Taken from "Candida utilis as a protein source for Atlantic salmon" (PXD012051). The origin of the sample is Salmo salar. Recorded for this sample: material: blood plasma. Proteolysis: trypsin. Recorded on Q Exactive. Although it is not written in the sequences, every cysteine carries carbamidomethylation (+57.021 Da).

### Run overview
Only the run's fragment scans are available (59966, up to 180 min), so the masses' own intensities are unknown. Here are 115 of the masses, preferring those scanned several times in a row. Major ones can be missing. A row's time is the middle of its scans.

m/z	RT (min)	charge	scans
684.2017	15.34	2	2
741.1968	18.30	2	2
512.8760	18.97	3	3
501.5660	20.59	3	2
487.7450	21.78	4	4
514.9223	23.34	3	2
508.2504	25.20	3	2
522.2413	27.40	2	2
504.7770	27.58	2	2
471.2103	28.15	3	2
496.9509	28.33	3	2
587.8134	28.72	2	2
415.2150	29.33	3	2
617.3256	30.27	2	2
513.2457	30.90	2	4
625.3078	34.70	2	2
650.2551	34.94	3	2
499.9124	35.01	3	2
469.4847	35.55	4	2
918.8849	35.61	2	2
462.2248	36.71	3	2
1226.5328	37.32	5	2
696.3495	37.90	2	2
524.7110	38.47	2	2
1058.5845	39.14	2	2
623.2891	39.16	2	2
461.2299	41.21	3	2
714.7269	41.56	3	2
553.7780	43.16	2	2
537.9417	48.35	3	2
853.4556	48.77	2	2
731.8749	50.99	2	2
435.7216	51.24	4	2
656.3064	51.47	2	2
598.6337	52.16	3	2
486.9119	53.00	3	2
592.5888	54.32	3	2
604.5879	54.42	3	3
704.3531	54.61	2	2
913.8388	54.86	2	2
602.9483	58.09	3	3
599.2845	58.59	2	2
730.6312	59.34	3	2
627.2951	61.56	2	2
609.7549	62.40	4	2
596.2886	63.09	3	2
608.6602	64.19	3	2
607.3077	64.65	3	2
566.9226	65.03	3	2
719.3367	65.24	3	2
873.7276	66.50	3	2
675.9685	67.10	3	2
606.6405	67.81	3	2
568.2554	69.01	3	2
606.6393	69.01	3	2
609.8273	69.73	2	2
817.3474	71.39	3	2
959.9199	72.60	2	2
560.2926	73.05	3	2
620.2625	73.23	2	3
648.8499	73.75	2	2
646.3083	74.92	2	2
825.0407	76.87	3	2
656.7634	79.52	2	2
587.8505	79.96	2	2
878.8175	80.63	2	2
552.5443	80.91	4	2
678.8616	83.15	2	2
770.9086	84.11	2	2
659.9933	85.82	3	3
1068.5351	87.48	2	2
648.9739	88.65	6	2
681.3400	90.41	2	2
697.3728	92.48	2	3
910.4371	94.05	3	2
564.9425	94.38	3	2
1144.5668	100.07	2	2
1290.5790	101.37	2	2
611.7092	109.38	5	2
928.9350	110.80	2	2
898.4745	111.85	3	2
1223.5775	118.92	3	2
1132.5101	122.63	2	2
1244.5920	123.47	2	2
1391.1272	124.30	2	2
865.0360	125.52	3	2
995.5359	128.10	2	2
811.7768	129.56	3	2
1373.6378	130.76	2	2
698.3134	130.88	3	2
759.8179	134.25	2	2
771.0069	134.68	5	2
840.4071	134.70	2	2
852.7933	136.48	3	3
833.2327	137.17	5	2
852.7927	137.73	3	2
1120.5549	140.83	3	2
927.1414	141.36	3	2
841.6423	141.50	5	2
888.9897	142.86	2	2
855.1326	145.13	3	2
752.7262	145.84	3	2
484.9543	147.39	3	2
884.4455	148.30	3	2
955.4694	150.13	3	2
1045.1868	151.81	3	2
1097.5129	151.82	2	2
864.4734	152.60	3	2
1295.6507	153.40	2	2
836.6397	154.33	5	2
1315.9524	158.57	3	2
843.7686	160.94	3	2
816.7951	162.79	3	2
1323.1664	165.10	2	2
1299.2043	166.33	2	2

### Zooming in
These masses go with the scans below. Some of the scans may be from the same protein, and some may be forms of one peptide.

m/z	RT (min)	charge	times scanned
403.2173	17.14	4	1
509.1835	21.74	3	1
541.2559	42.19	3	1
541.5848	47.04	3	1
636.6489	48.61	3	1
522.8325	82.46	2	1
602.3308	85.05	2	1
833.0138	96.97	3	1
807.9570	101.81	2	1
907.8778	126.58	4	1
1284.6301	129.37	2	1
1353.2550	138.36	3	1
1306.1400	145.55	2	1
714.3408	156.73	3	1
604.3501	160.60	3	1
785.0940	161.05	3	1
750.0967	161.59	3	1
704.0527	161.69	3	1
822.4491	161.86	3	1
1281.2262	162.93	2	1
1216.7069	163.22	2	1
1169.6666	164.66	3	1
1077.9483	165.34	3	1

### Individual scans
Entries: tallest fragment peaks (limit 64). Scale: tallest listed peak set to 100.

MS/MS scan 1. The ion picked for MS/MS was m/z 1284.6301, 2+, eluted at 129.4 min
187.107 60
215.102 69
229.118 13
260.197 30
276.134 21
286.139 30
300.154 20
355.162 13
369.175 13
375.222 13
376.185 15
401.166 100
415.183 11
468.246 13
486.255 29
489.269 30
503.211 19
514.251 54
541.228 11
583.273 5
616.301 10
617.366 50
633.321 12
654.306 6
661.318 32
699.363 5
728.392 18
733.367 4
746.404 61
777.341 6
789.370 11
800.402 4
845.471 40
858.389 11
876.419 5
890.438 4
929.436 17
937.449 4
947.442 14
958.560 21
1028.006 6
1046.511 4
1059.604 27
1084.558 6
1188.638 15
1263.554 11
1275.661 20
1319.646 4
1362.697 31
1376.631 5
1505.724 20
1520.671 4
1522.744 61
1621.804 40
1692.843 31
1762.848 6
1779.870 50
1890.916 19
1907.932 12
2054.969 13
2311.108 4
Call: DVADLFQSAVCSSETLVEKNDLK
Confidence: 0.99
From: Albumin 1 (alb1, P21848) (or a close relative)
Fragment annotation:
- 401.166: b4
- 215.102: b2
- 746.404: y6
- 1522.744: y13
- 187.107: a2
- 514.251: b5
- 1779.870: y16
- 617.366: y5
- 845.471: y7
- 1621.804: y14
- 661.318: b6
- 1692.843: y15
- 1362.697: y12
- 286.139: b3
- 489.269: y4
- 260.197: y2
- 486.255: a5
- 1059.604: y9
- 276.134: int FQ
- 958.560: y8
- 300.154: int ADL
- 1275.661: y11
- 1505.724: y13-NH3
- 1890.916: y17-NH3
- 728.392: y6-H2O
- 929.436: b9-H2O
- 1188.638: y10
- 376.185: int DLF
- 947.442: b9
- 375.222: y3
- 229.118: int DL
- 2054.969: y18
- 1907.932: y17
- 633.321: a6
- 789.370: b7
- 858.389: b8-H2O
- 1028.006: y18^2+
- 1762.848: y16-NH3
- 1084.558: y19^2+
- 876.419: b8
- 890.438: y16^2+
- 1046.511: b10

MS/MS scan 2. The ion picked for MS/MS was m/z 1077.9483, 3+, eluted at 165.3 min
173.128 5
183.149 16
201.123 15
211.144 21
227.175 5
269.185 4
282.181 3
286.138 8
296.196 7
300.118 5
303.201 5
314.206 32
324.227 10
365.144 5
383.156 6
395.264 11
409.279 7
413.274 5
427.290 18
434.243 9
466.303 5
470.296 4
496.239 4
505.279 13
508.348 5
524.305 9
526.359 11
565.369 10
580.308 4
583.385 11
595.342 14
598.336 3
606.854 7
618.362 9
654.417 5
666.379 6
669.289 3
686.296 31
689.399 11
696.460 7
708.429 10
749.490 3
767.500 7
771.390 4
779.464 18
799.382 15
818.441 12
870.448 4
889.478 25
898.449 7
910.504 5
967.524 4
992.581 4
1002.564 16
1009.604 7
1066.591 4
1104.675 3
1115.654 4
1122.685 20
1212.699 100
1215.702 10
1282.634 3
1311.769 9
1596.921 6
Call: SLILVGLAQNLPDSTLGDLVPLIAEALAMGVK
Confidence: 0.99
From: Albumin 1 (alb1, P21848) (or a close relative)
Fragment annotation:
- 1212.699: y12
- 314.206: b3
- 889.478: y9
- 211.144: int LP
- 1122.685: b11
- 427.290: b4
- 1002.564: y10
- 183.149: int LP-CO
- 201.123: b2
- 595.342: int PLIAEA
- 505.279: y5
- 818.441: y8
- 689.399: y7
- 583.385: b6
- 395.264: int PLIA
- 526.359: b5
- 565.369: b6-H2O
- 324.227: int PLI
- 1311.769: y13
- 524.305: int PLIAE
- 434.243: y4
- 618.362: y6
- 286.138: int LGD
- 409.279: b4-H2O
- 1009.604: b10
- 606.854: y12^2+
- 767.500: b8
- 296.196: b3-H2O
- 696.460: b7
- 303.201: y3
- 508.348: b5-H2O
- 227.175: int LI
- 173.128: a2
- 300.118: int PDS
- 992.581: b10-NH3
- 1115.654: y11
- 749.490: b8-H2O
- 1104.675: b11-H2O
- 598.336: y12-NH3^2+

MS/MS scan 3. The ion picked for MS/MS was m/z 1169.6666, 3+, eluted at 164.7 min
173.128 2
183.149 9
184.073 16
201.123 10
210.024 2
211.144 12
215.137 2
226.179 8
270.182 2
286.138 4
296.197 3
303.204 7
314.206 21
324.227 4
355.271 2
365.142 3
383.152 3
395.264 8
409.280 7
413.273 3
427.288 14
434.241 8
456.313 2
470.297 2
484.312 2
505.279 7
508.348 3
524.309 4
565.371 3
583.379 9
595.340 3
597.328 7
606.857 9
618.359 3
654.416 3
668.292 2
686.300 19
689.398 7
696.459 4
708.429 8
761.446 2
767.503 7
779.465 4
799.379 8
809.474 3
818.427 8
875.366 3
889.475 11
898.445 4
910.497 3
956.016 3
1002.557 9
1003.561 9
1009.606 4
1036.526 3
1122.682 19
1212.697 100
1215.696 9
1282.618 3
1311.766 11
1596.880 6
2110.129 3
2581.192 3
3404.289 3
Compared with scan 2, this peptide measures about 275.15 Da heavier. Recurring here: scan 2's y5, y6, y7, y9, y10, y12, y12^2+ and y13.
Call: FKSLILVGLAQNLPDSTLGDLVPLIAEALAMGVK
Confidence: 0.90
From: Albumin 1 (alb1, P21848) (or a close relative)
Fragment annotation:
- 1212.697: y12
- 314.206: int SLI
- 427.288: int SLIL
- 889.475: y9
- 1311.766: y13
- 606.857: y12^2+
- 1003.561: y10 isotope
- 1002.557: y10
- 434.241: y4
- 395.264: int PLIA
- 689.398: y7
- 505.279: y5
- 303.204: y3
- 1596.880: y16
- 524.309: int PLIAE
- 286.138: int LGD
- 324.227: int PLI
- 618.359: y6
- 2110.129: y21
- 296.197: int SLI-H2O
- 595.340: int PLIAEA
- 270.182: int LVG
- 761.446: y15-H2O^2+

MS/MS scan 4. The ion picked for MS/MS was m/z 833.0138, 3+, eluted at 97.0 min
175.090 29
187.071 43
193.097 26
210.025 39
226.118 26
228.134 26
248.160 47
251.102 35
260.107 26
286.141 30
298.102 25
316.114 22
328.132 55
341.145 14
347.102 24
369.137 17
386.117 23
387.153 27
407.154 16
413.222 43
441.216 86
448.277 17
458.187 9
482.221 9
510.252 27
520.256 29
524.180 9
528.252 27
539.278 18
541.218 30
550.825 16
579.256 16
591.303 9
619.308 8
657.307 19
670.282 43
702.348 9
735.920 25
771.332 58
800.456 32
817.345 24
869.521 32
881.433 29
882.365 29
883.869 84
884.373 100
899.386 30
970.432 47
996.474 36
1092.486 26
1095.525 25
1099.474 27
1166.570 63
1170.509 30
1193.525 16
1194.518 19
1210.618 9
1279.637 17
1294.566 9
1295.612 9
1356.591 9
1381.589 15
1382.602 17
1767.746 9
Call: GYGEVLTTCCGEAEAQTCFDTK
Confidence: 0.99
From: Albumin 1 (alb1, P21848) (or a close relative)
Fragment annotation:
- 771.332: y6
- 970.432: y8
- 248.160: y2
- 670.282: y5
- 286.141: int GEV
- 899.386: y7
- 1170.509: y10
- 882.365: y7-NH3
- 1099.474: y9
- 387.153: int GEAE
- 510.252: y4
- 193.097: a2
- 260.107: b3-H2O
- 347.102: int CGE
- 407.154: b4
- 524.180: int TCFD
- 702.348: b7-H2O
- 1356.591: y12
- 619.308: b6

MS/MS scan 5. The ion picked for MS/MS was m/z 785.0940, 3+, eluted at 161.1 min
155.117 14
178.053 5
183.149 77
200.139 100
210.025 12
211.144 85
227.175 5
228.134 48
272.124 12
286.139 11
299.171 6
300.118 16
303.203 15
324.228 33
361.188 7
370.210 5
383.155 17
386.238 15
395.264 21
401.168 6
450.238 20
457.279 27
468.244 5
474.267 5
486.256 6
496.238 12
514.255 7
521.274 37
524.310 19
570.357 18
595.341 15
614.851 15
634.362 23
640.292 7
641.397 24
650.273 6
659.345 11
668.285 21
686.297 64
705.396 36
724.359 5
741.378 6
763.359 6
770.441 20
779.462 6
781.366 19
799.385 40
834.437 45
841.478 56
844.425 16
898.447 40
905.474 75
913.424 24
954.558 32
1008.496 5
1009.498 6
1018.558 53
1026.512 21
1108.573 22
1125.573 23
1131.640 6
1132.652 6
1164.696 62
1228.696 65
Call: NLPDSTLGDLVPLIAEALAM(ox)GVK
Confidence: 0.99
From: Albumin 1 (alb1, P21848) (or a close relative)
Fragment annotation:
- 200.139: a2
- 211.144: int LP
- 183.149: int LP-CO
- 905.474: y9
- 1228.696: y12
- 1164.696: y12-CH4SO
- 841.478: y9-CH4SO
- 1018.558: y10
- 228.134: b2
- 834.437: y8
- 521.274: y5
- 705.396: y7
- 324.228: int PLI
- 954.558: y10-CH4SO
- 457.279: y5-CH4SO
- 913.424: b9
- 641.397: y7-CH4SO
- 634.362: y6
- 1125.573: b11
- 1026.512: b10
- 395.264: int PLIA
- 450.238: y4
- 770.441: y8-CH4SO
- 781.366: b8-NH3
- 524.310: int PLIAE
- 570.357: y6-CH4SO
- 300.118: int PDS
- 595.341: int PLIAEA
- 303.203: y3
- 386.238: y4-CH4SO
- 614.851: y12^2+
- 272.124: int AEA
- 286.139: int LGD
- 1132.652: y11 isotope
- 1131.640: y11
- 401.168: int PDST
- 741.378: b7
- 1009.498: b10-H2O isotope
- 227.175: int LI
- 1008.496: b10-H2O

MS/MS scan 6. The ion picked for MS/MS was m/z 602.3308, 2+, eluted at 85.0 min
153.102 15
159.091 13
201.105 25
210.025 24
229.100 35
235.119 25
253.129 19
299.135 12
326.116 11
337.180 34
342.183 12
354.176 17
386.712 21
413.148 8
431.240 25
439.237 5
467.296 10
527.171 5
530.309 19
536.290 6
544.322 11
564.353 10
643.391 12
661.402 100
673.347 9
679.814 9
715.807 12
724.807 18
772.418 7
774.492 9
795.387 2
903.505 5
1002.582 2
Call: SNPMLPPHVVL
Confidence: 0.99
From: Albumin 1 (alb1, P21848) (or a close relative)
Fragment annotation:
- 661.402: y6
- 431.240: int PPHV
- 530.309: int PPHVV
- 299.135: b3
- 342.183: int PML
- 467.296: y4
- 564.353: y5
- 774.492: y7
- 673.347: int PMLPPH
- 413.148: b4-NH3
- 536.290: int PMLPP
- 439.237: int PMLP
- 1002.582: y9

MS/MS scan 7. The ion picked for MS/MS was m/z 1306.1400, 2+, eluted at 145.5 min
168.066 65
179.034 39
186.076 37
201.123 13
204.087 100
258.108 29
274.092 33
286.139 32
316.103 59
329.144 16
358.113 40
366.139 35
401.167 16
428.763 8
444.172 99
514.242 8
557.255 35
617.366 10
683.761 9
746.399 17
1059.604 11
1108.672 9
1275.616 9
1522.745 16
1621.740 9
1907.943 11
Call: (carb)-DVADLFQSAVCSSETLVEKNDLK
Confidence: 0.30
From: Albumin 1 (alb1, P21848) (or a close relative), if the peptide is right
Fragment annotation:
- 444.172: b4
- 557.255: b5
- 286.139: int VAD
- 258.108: b2
- 746.399: y6
- 329.144: b3
- 1522.745: y13
- 1059.604: y9
- 1907.943: y17
- 617.366: y5

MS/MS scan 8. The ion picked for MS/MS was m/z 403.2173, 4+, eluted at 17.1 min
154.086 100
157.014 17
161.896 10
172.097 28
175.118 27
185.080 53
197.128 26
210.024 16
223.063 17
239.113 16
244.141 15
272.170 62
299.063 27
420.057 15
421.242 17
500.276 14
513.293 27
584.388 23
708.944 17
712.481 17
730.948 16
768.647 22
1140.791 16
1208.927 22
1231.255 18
Call: THCFVDHKAKIPR picked at isotope +1
Confidence: 0.90
From: Albumin 1 (alb1, P21848) (or a close relative)
Fragment annotation:
- 272.170: y2
- 175.118: y1
- 584.388: y5
- 712.481: y6
- 239.113: b2

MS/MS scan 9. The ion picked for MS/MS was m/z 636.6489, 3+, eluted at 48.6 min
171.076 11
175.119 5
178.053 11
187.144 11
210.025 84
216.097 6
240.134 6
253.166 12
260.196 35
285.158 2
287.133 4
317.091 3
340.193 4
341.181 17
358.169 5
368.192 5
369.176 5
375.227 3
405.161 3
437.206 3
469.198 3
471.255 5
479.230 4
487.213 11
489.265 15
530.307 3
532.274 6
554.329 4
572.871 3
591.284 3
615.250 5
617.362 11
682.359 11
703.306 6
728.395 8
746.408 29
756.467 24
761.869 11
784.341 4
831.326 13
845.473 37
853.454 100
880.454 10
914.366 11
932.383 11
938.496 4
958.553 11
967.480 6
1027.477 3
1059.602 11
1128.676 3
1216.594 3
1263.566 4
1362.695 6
Against scan 1, the neutral mass is about 660.32 Da lighter. The peaks in common include that scan's y3, y4, y5, y6, y7, y8, y9 and y12. Moved by the same mass: scan 1's b8 to 216.097 (b2 here).
Call: QSAVCSSETLVEKNDLK
Confidence: 0.99
From: Albumin 1 (alb1, P21848) (or a close relative)
Fragment annotation:
- 845.473: y7
- 260.196: y2
- 746.408: y6
- 489.265: y4
- 831.326: b8-H2O
- 761.869: y13^2+
- 617.362: y5
- 487.213: int EKND
- 932.383: b9-H2O
- 1059.602: y9
- 958.553: y8
- 728.395: y6-H2O
- 216.097: b2
- 1362.695: y12
- 369.176: b4-NH3
- 358.169: int KND
- 615.250: b6-H2O
- 368.192: b4-H2O
- 471.255: y4-H2O
- 287.133: b3
- 405.161: int SSET
- 375.227: y3
- 530.307: y9^2+

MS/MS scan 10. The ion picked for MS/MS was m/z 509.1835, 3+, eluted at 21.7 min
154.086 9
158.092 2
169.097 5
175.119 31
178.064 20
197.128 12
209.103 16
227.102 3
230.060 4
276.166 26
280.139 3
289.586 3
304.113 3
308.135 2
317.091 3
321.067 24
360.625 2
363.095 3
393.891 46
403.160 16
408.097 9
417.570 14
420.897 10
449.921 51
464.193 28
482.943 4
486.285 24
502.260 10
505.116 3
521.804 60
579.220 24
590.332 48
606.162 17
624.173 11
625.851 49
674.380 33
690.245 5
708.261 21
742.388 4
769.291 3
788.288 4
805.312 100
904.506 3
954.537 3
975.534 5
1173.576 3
Call: CCSDTPPEDCER
Confidence: 0.99
From: Albumin 1 (alb1, P21848) (or a close relative)
Fragment annotation:
- 805.312: y6
- 175.119: y1
- 464.193: y3
- 321.067: b2
- 579.220: y4
- 708.261: y5
- 606.162: b5-H2O
- 403.160: y6^2+
- 624.173: b5
- 408.097: b3
- 690.245: y5-H2O
- 788.288: y6-NH3
- 304.113: int SDT
- 363.095: int CSD
- 505.116: b4-H2O
- 158.092: y1-NH3

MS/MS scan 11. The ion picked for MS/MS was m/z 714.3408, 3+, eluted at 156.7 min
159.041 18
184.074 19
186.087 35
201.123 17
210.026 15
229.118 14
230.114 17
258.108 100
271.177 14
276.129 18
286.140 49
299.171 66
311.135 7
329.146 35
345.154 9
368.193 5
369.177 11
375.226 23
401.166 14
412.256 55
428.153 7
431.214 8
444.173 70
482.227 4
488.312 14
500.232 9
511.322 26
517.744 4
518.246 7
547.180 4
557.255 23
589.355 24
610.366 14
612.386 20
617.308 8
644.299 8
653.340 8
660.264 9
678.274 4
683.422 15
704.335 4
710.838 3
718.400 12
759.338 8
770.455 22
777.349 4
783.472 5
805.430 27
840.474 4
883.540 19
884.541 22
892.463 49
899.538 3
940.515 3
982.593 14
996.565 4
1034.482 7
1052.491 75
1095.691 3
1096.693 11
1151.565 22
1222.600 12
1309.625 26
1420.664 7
Call: (carb)-DVADLFQSAVCSSETLVEK
Confidence: 0.90
From: Albumin 1 (alb1, P21848) (or a close relative)
Fragment annotation:
- 258.108: b2
- 1052.491: y9
- 444.173: b4
- 892.463: y8
- 286.140: int VAD
- 329.146: b3
- 805.430: y7
- 1309.625: y12
- 589.355: y5
- 557.255: b5
- 375.226: y3
- 1151.565: y10
- 159.041: b1
- 201.123: int DL-CO
- 230.114: a2
- 488.312: y4
- 229.118: int DL
- 718.400: y6
- 1222.600: y11
- 431.214: int SETL
- 1420.664: y13-NH3
- 311.135: b3-H2O
- 1034.482: y9-H2O
- 704.335: b6
- 517.744: y9-H2O^2+
- 710.838: y13-NH3^2+

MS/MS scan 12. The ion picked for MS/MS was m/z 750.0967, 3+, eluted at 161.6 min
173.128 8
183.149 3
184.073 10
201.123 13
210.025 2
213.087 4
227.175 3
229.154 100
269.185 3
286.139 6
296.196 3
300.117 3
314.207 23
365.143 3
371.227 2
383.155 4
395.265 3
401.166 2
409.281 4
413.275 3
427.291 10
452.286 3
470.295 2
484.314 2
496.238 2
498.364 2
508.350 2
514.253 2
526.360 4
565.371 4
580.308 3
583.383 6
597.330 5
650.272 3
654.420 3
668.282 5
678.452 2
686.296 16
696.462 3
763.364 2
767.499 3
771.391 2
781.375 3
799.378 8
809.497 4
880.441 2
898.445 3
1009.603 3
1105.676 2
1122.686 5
Compared with scan 2, the neutral mass is about 983.55 Da lighter. Recurring here: scan 2's b3, b4, b5, b6, b7, b8, b10 and b11.
Call: SLILVGLAQNLPDSTLGDLVPL
Confidence: 0.90
From: Albumin 1 (alb1, P21848) (or a close relative)
Fragment annotation:
- 229.154: y2
- 314.207: b3
- 201.123: b2
- 427.291: b4
- 173.128: a2
- 583.383: b6
- 286.139: int LGD
- 1122.686: b11
- 409.281: b4-H2O
- 213.087: int PD
- 526.360: b5
- 565.371: b6-H2O
- 227.175: int LI
- 300.117: int PDS
- 1009.603: b10
- 296.196: b3-H2O
- 767.499: b8
- 696.462: b7
- 508.350: b5-H2O
- 401.166: int PDST
- 498.364: a5
- 678.452: b7-H2O
- 514.253: int PDSTL

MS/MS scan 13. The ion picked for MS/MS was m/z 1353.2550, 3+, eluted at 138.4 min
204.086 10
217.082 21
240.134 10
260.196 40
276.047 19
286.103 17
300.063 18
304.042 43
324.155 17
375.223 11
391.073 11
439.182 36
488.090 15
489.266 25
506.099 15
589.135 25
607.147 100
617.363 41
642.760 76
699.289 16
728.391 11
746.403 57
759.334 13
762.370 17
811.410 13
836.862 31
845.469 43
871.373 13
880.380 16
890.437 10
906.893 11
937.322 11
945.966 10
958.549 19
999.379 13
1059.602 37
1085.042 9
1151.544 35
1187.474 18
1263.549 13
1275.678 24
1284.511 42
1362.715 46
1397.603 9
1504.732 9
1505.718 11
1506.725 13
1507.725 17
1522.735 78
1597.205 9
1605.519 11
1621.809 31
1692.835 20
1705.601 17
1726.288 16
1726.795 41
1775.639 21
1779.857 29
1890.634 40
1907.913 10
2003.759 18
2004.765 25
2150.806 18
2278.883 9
Call: no confident match

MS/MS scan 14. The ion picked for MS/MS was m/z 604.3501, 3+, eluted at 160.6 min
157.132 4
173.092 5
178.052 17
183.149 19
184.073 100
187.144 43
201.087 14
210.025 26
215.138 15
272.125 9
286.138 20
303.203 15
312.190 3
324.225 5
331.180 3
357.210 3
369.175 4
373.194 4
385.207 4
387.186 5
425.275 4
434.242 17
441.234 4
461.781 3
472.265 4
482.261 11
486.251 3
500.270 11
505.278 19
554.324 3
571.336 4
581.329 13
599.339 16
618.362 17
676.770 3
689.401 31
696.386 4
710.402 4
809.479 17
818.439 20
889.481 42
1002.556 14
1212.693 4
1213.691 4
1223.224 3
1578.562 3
Relative to scan 2, the neutral mass is about 1420.79 Da lighter. The peaks in common include scan 2's y4, y5, y6, y7, y8, y9, y10 and y12.
Call: TLGDLVPLIAEALAMGVK
Confidence: 0.99
From: Albumin 1 (alb1, P21848) (or a close relative)
Fragment annotation:
- 187.144: a2
- 889.481: y9
- 689.401: y7
- 286.138: int LGD
- 818.439: y8
- 505.278: y5
- 809.479: b8
- 434.242: y4
- 618.362: y6
- 599.339: b6
- 303.203: y3
- 215.138: b2
- 201.087: int AE
- 1002.556: y10
- 581.329: b6-H2O
- 500.270: b5
- 482.261: b5-H2O
- 272.125: int AEA
- 173.092: int AE-CO
- 387.186: b4
- 324.225: int PLI
- 385.207: int GDLV
- 1213.691: y12 isotope
- 369.175: b4-H2O
- 696.386: b7
- 1212.693: y12

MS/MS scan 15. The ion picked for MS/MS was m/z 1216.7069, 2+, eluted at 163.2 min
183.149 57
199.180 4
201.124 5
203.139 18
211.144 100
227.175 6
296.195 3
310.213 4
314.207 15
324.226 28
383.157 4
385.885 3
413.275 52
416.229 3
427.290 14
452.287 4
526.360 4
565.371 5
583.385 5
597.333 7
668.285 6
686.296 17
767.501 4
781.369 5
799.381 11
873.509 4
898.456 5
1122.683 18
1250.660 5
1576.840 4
Relative to scan 12, the neutral mass is about 184.13 Da heavier. The peaks in common include that scan's b2, b3, b4, b5, b6, b8 and b11. Moved by the same mass: scan 12's y2 to 413.275 (y4 here).
Call: SLILVGLAQNLPDSTLGDLVPLIA
Confidence: 0.90
From: Albumin 1 (alb1, P21848) (or a close relative)
Fragment annotation:
- 413.275: y4
- 324.226: int PLI
- 1122.683: b11
- 203.139: y2
- 314.207: b3
- 427.290: b4
- 583.385: b6
- 201.124: b2
- 565.371: b6-H2O
- 310.213: int LVP
- 526.360: b5
- 767.501: b8
- 296.195: b3-H2O

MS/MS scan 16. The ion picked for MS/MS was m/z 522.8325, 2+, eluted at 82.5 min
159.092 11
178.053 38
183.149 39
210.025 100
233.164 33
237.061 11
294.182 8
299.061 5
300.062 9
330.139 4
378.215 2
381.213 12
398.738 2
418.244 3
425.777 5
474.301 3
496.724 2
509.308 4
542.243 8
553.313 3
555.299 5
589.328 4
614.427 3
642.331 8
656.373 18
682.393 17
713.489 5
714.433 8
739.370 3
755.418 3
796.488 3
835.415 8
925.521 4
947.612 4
Call: PPHVVLAIAK
Confidence: 0.85
From: Albumin 1 (alb1, P21848) (or a close relative)
Fragment annotation:
- 714.433: b7
- 713.489: y7
- 425.777: y8^2+
- 947.612: y9
- 474.301: y9^2+
- 614.427: y6

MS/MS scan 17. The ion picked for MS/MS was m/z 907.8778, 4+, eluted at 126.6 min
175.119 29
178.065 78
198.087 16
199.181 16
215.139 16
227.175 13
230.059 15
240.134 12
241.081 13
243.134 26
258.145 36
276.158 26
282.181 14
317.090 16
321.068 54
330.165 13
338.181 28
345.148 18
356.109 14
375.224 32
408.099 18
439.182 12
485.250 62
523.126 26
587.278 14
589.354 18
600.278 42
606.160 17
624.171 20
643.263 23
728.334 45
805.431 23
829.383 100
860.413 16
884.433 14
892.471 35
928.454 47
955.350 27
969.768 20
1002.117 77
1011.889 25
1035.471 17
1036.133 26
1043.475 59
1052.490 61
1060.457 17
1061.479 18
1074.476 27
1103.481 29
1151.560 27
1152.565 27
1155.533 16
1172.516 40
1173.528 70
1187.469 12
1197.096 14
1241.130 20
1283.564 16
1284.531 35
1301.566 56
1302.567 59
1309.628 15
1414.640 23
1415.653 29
Call: CCSDTPPEDCERDVADLFQSAVCSSETLVEK, carrying an aluminium ion in place of three protons (+23.958 Da) at an undetermined site
Confidence: 0.40
From: Albumin 1 (alb1, P21848) (or a close relative), if the peptide is right
Fragment annotation:
- 1052.490: y9
- 321.068: b2
- 258.145: y2-H2O
- 892.471: y8
- 375.224: y3
- 1103.481: y29^3+
- 1074.476: y28^3+
- 1152.565: y10 isotope
- 1151.560: y10
- 1036.133: y27^3+
- 276.158: y2
- 523.126: b4
- 805.431: y7
- 624.171: b5
- 408.099: b3
- 589.354: y5
- 1061.479: y19^2+
- 1035.471: y9-NH3
- 606.160: b5-H2O
- 1309.628: y12
- 439.182: int PPED

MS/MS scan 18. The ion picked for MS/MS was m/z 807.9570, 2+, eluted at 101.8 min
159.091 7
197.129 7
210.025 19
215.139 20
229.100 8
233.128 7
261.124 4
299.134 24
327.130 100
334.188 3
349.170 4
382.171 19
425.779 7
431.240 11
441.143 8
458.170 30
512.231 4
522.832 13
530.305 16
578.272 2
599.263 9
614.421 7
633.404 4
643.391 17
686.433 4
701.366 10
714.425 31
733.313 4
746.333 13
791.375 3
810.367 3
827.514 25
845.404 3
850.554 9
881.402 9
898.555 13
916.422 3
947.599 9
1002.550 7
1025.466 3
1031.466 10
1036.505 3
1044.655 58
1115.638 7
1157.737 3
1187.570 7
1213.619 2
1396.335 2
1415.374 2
Against scan 16, this peptide measures about 570.25 Da heavier. Recurring here: that scan's y6, y8^2+ and y9.
Call: (fo)-SNPMLPPHVVLAIAK
Confidence: 0.85
From: Albumin 1 (alb1, P21848) (or a close relative)
Fragment annotation:
- 327.130: b3
- 1044.655: y10
- 458.170: b4
- 299.134: a3
- 643.391: int PPHVVL
- 530.305: int PPHVV
- 522.832: y10^2+
- 431.240: int PPHV
- 850.554: y8
- 947.599: y9
- 229.100: int PM
- 441.143: b4-NH3
- 425.779: y8^2+
- 614.421: y6
- 334.188: int PHV
- 1157.737: y11

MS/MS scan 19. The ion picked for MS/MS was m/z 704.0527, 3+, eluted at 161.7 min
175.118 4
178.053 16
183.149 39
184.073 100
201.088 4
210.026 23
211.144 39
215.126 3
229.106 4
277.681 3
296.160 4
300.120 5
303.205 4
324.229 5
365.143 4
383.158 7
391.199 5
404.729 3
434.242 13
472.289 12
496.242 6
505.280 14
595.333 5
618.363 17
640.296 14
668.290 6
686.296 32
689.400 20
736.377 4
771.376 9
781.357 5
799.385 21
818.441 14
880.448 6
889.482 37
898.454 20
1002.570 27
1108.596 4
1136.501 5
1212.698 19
Relative to scan 14, this peptide measures about 299.11 Da heavier. Recurring here: scan 14's y4, y5, y6, y7, y8, y9, y10 and y12. Moved by the same mass: that scan's b4 to 686.296 (b7 here), b5 to 799.385 (b8 here), b6 to 898.454 (b9 here), b8 to 1108.596 (b11 here).
Call: PDSTLGDLVPLIAEALAMGVK
Confidence: 0.99
From: Albumin 1 (alb1, P21848) (or a close relative)
Fragment annotation:
- 183.149: int PL-CO
- 211.144: int PL
- 889.482: y9
- 686.296: b7
- 1002.570: y10
- 799.385: b8
- 898.454: b9
- 689.400: y7
- 1212.698: y12
- 618.363: y6
- 818.441: y8
- 505.280: y5
- 434.242: y4
- 383.158: b4-H2O
- 668.290: b7-H2O
- 880.448: b9-H2O
- 496.242: b5-H2O
- 324.229: int PLI
- 300.120: b3
- 303.205: y3
- 1108.596: b11
- 201.088: int AE

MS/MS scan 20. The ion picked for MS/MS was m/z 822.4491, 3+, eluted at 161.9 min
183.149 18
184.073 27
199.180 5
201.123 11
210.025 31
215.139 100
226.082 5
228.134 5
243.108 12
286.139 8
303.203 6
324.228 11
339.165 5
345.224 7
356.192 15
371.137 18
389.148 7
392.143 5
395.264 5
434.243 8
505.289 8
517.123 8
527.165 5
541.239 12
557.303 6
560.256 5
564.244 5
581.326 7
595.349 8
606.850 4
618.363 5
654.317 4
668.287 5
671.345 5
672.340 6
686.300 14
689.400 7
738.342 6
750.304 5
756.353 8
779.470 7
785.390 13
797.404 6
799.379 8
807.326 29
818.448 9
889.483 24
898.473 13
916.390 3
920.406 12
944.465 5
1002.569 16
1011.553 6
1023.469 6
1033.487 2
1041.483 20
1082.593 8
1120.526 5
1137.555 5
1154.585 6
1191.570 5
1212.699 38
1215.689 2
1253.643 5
Compared with scan 19, this peptide measures about 355.19 Da heavier. The peaks in common include that scan's y4, y5, y6, y7, y8, y9, y10 and y12. Moved by the same mass: scan 19's b7 to 1041.483 (b10 here), b8 to 1154.585 (b11 here), b9 to 1253.643 (b12 here).
Call: QNLPDSTLGDLVPLIAEALAMGVK
Confidence: 0.99
From: Albumin 1 (alb1, P21848) (or a close relative)
Fragment annotation:
- 1212.699: y12
- 889.483: y9
- 1041.483: b10
- 1002.569: y10
- 356.192: b3
- 243.108: b2
- 324.228: int PLI
- 818.448: y8
- 595.349: int PLIAEA
- 505.289: y5
- 286.139: int LGD
- 756.353: b7
- 434.243: y4
- 689.400: y7
- 1154.585: b11
- 303.203: y3
- 738.342: b7-H2O
- 1023.469: b10-H2O
- 339.165: b3-NH3
- 618.363: y6
- 1253.643: b12
- 395.264: int PLIA
- 226.082: b2-NH3
- 1137.555: b11-NH3
- 606.850: y12^2+

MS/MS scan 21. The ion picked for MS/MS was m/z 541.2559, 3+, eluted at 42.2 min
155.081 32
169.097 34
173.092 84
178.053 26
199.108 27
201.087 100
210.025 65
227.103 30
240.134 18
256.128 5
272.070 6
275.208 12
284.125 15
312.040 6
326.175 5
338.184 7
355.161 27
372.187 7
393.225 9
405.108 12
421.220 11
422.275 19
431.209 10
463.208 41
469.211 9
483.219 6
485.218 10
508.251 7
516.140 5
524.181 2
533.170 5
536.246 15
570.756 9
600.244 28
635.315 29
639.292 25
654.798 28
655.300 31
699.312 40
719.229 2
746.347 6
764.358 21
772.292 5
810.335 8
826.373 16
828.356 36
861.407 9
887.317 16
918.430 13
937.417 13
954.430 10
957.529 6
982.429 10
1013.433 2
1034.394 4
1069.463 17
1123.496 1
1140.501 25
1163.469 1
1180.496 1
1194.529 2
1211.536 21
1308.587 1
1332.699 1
Call: AELPAADQCEDFKK
Confidence: 0.99
From: Albumin 1 (alb1, P21848) (or a close relative)
Fragment annotation:
- 201.087: b2
- 173.092: a2
- 655.300: y11^2+ isotope
- 654.798: y11^2+
- 355.161: int PAAD
- 1140.501: y9
- 1211.536: y10
- 422.275: y3
- 240.134: int PAA
- 1069.463: y8
- 826.373: y6
- 937.417: y7-NH3
- 275.208: y2
- 405.108: int CED
- 954.430: y7
- 469.211: y7-NH3^2+
- 570.756: y9^2+
- 483.219: int PAADQ
- 533.170: int DQCE
- 1308.587: y11

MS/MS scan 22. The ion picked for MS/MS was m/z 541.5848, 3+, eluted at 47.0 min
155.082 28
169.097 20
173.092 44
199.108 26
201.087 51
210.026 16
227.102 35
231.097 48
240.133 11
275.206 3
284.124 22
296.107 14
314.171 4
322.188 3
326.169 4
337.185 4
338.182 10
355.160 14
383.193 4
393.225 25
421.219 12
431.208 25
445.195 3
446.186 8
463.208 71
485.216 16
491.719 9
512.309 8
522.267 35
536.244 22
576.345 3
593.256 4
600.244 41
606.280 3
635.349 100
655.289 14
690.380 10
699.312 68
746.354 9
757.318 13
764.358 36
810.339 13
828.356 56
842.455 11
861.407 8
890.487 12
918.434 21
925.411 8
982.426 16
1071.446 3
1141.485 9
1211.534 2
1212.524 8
Call: AELPAADQ(deam)CEDFKK
Confidence: 0.50
From: Albumin 1 (alb1, P21848) (or a close relative), if the peptide is right
Fragment annotation:
- 201.087: b2
- 173.092: a2
- 655.289: y11^2+
- 1141.485: y9
- 1212.524: y10
- 314.171: b3
- 275.206: y2

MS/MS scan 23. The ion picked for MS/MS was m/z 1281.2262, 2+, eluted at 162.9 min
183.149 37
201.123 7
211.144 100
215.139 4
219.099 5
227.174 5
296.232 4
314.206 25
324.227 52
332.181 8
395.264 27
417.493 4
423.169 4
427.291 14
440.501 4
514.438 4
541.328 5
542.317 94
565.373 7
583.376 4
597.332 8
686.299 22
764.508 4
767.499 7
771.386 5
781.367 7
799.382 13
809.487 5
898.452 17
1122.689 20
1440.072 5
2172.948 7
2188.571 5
Relative to scan 15, this peptide measures about 129.04 Da heavier. Shared peaks include scan 15's b2, b3, b4, b6, b8 and b11. Moved by the same mass: that scan's y2 to 332.181 (y3 here), y4 to 542.317 (y5 here).
Call: SLILVGLAQNLPDSTLGDLVPLIAE
Confidence: 0.90
From: Albumin 1 (alb1, P21848) (or a close relative)
Fragment annotation:
- 542.317: y5
- 324.227: int PLI
- 395.264: int PLIA
- 314.206: b3
- 1122.689: b11
- 427.291: b4
- 332.181: y3
- 767.499: b8
- 565.373: b6-H2O
- 201.123: b2
- 219.099: y2
- 583.376: b6

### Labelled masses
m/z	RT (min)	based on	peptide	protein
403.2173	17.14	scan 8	THCFVDHKAKIPR picked at isotope +1	alb1 (or a close relative)
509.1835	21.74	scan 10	CCSDTPPEDCER	alb1 (or a close relative)
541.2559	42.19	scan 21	AELPAADQCEDFKK	alb1 (or a close relative)
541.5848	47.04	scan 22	AELPAADQ(deam)CEDFKK (only a guess)	alb1 (or a close relative), if the peptide is right
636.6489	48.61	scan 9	QSAVCSSETLVEKNDLK	alb1 (or a close relative)
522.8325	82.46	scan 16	PPHVVLAIAK	alb1 (or a close relative)
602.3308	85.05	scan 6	SNPMLPPHVVL	alb1 (or a close relative)
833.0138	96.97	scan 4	GYGEVLTTCCGEAEAQTCFDTK	alb1 (or a close relative)
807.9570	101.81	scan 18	(fo)-SNPMLPPHVVLAIAK	alb1 (or a close relative)
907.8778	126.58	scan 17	CCSDTPPEDCERDVADLFQSAVCSSETLVEK with an aluminium ion in place of three protons (+23.958 Da) (unlocalised) (only a guess)	alb1 (or a close relative), if the peptide is right
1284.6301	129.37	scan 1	DVADLFQSAVCSSETLVEKNDLK	alb1 (or a close relative)
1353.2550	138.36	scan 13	no label	-
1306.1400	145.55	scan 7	(carb)-DVADLFQSAVCSSETLVEKNDLK (only a guess)	alb1 (or a close relative), if the peptide is right
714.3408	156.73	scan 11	(carb)-DVADLFQSAVCSSETLVEK	alb1 (or a close relative)
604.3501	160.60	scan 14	TLGDLVPLIAEALAMGVK	alb1 (or a close relative)
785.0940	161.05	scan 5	NLPDSTLGDLVPLIAEALAM(ox)GVK	alb1 (or a close relative)
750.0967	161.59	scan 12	SLILVGLAQNLPDSTLGDLVPL	alb1 (or a close relative)
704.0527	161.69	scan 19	PDSTLGDLVPLIAEALAMGVK	alb1 (or a close relative)
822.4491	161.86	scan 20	QNLPDSTLGDLVPLIAEALAMGVK	alb1 (or a close relative)
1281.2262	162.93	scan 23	SLILVGLAQNLPDSTLGDLVPLIAE	alb1 (or a close relative)
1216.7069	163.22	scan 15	SLILVGLAQNLPDSTLGDLVPLIA	alb1 (or a close relative)
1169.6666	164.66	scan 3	FKSLILVGLAQNLPDSTLGDLVPLIAEALAMGVK	alb1 (or a close relative)
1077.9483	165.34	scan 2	SLILVGLAQNLPDSTLGDLVPLIAEALAMGVK	alb1 (or a close relative)

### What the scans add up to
- Scans 1, 2, 3, 4, 5, 6, 8, 9, 10, 11, 12, 14, 15, 16, 18, 19, 20, 21 and 23: 19 peptides of Albumin 1 (alb1, P21848). These scans cover residues 37-105, 116-128, 134-147 and 163-199 of its 608 residues. Each could also come from a close relative. Scans 7, 17 and 22 may belong here too.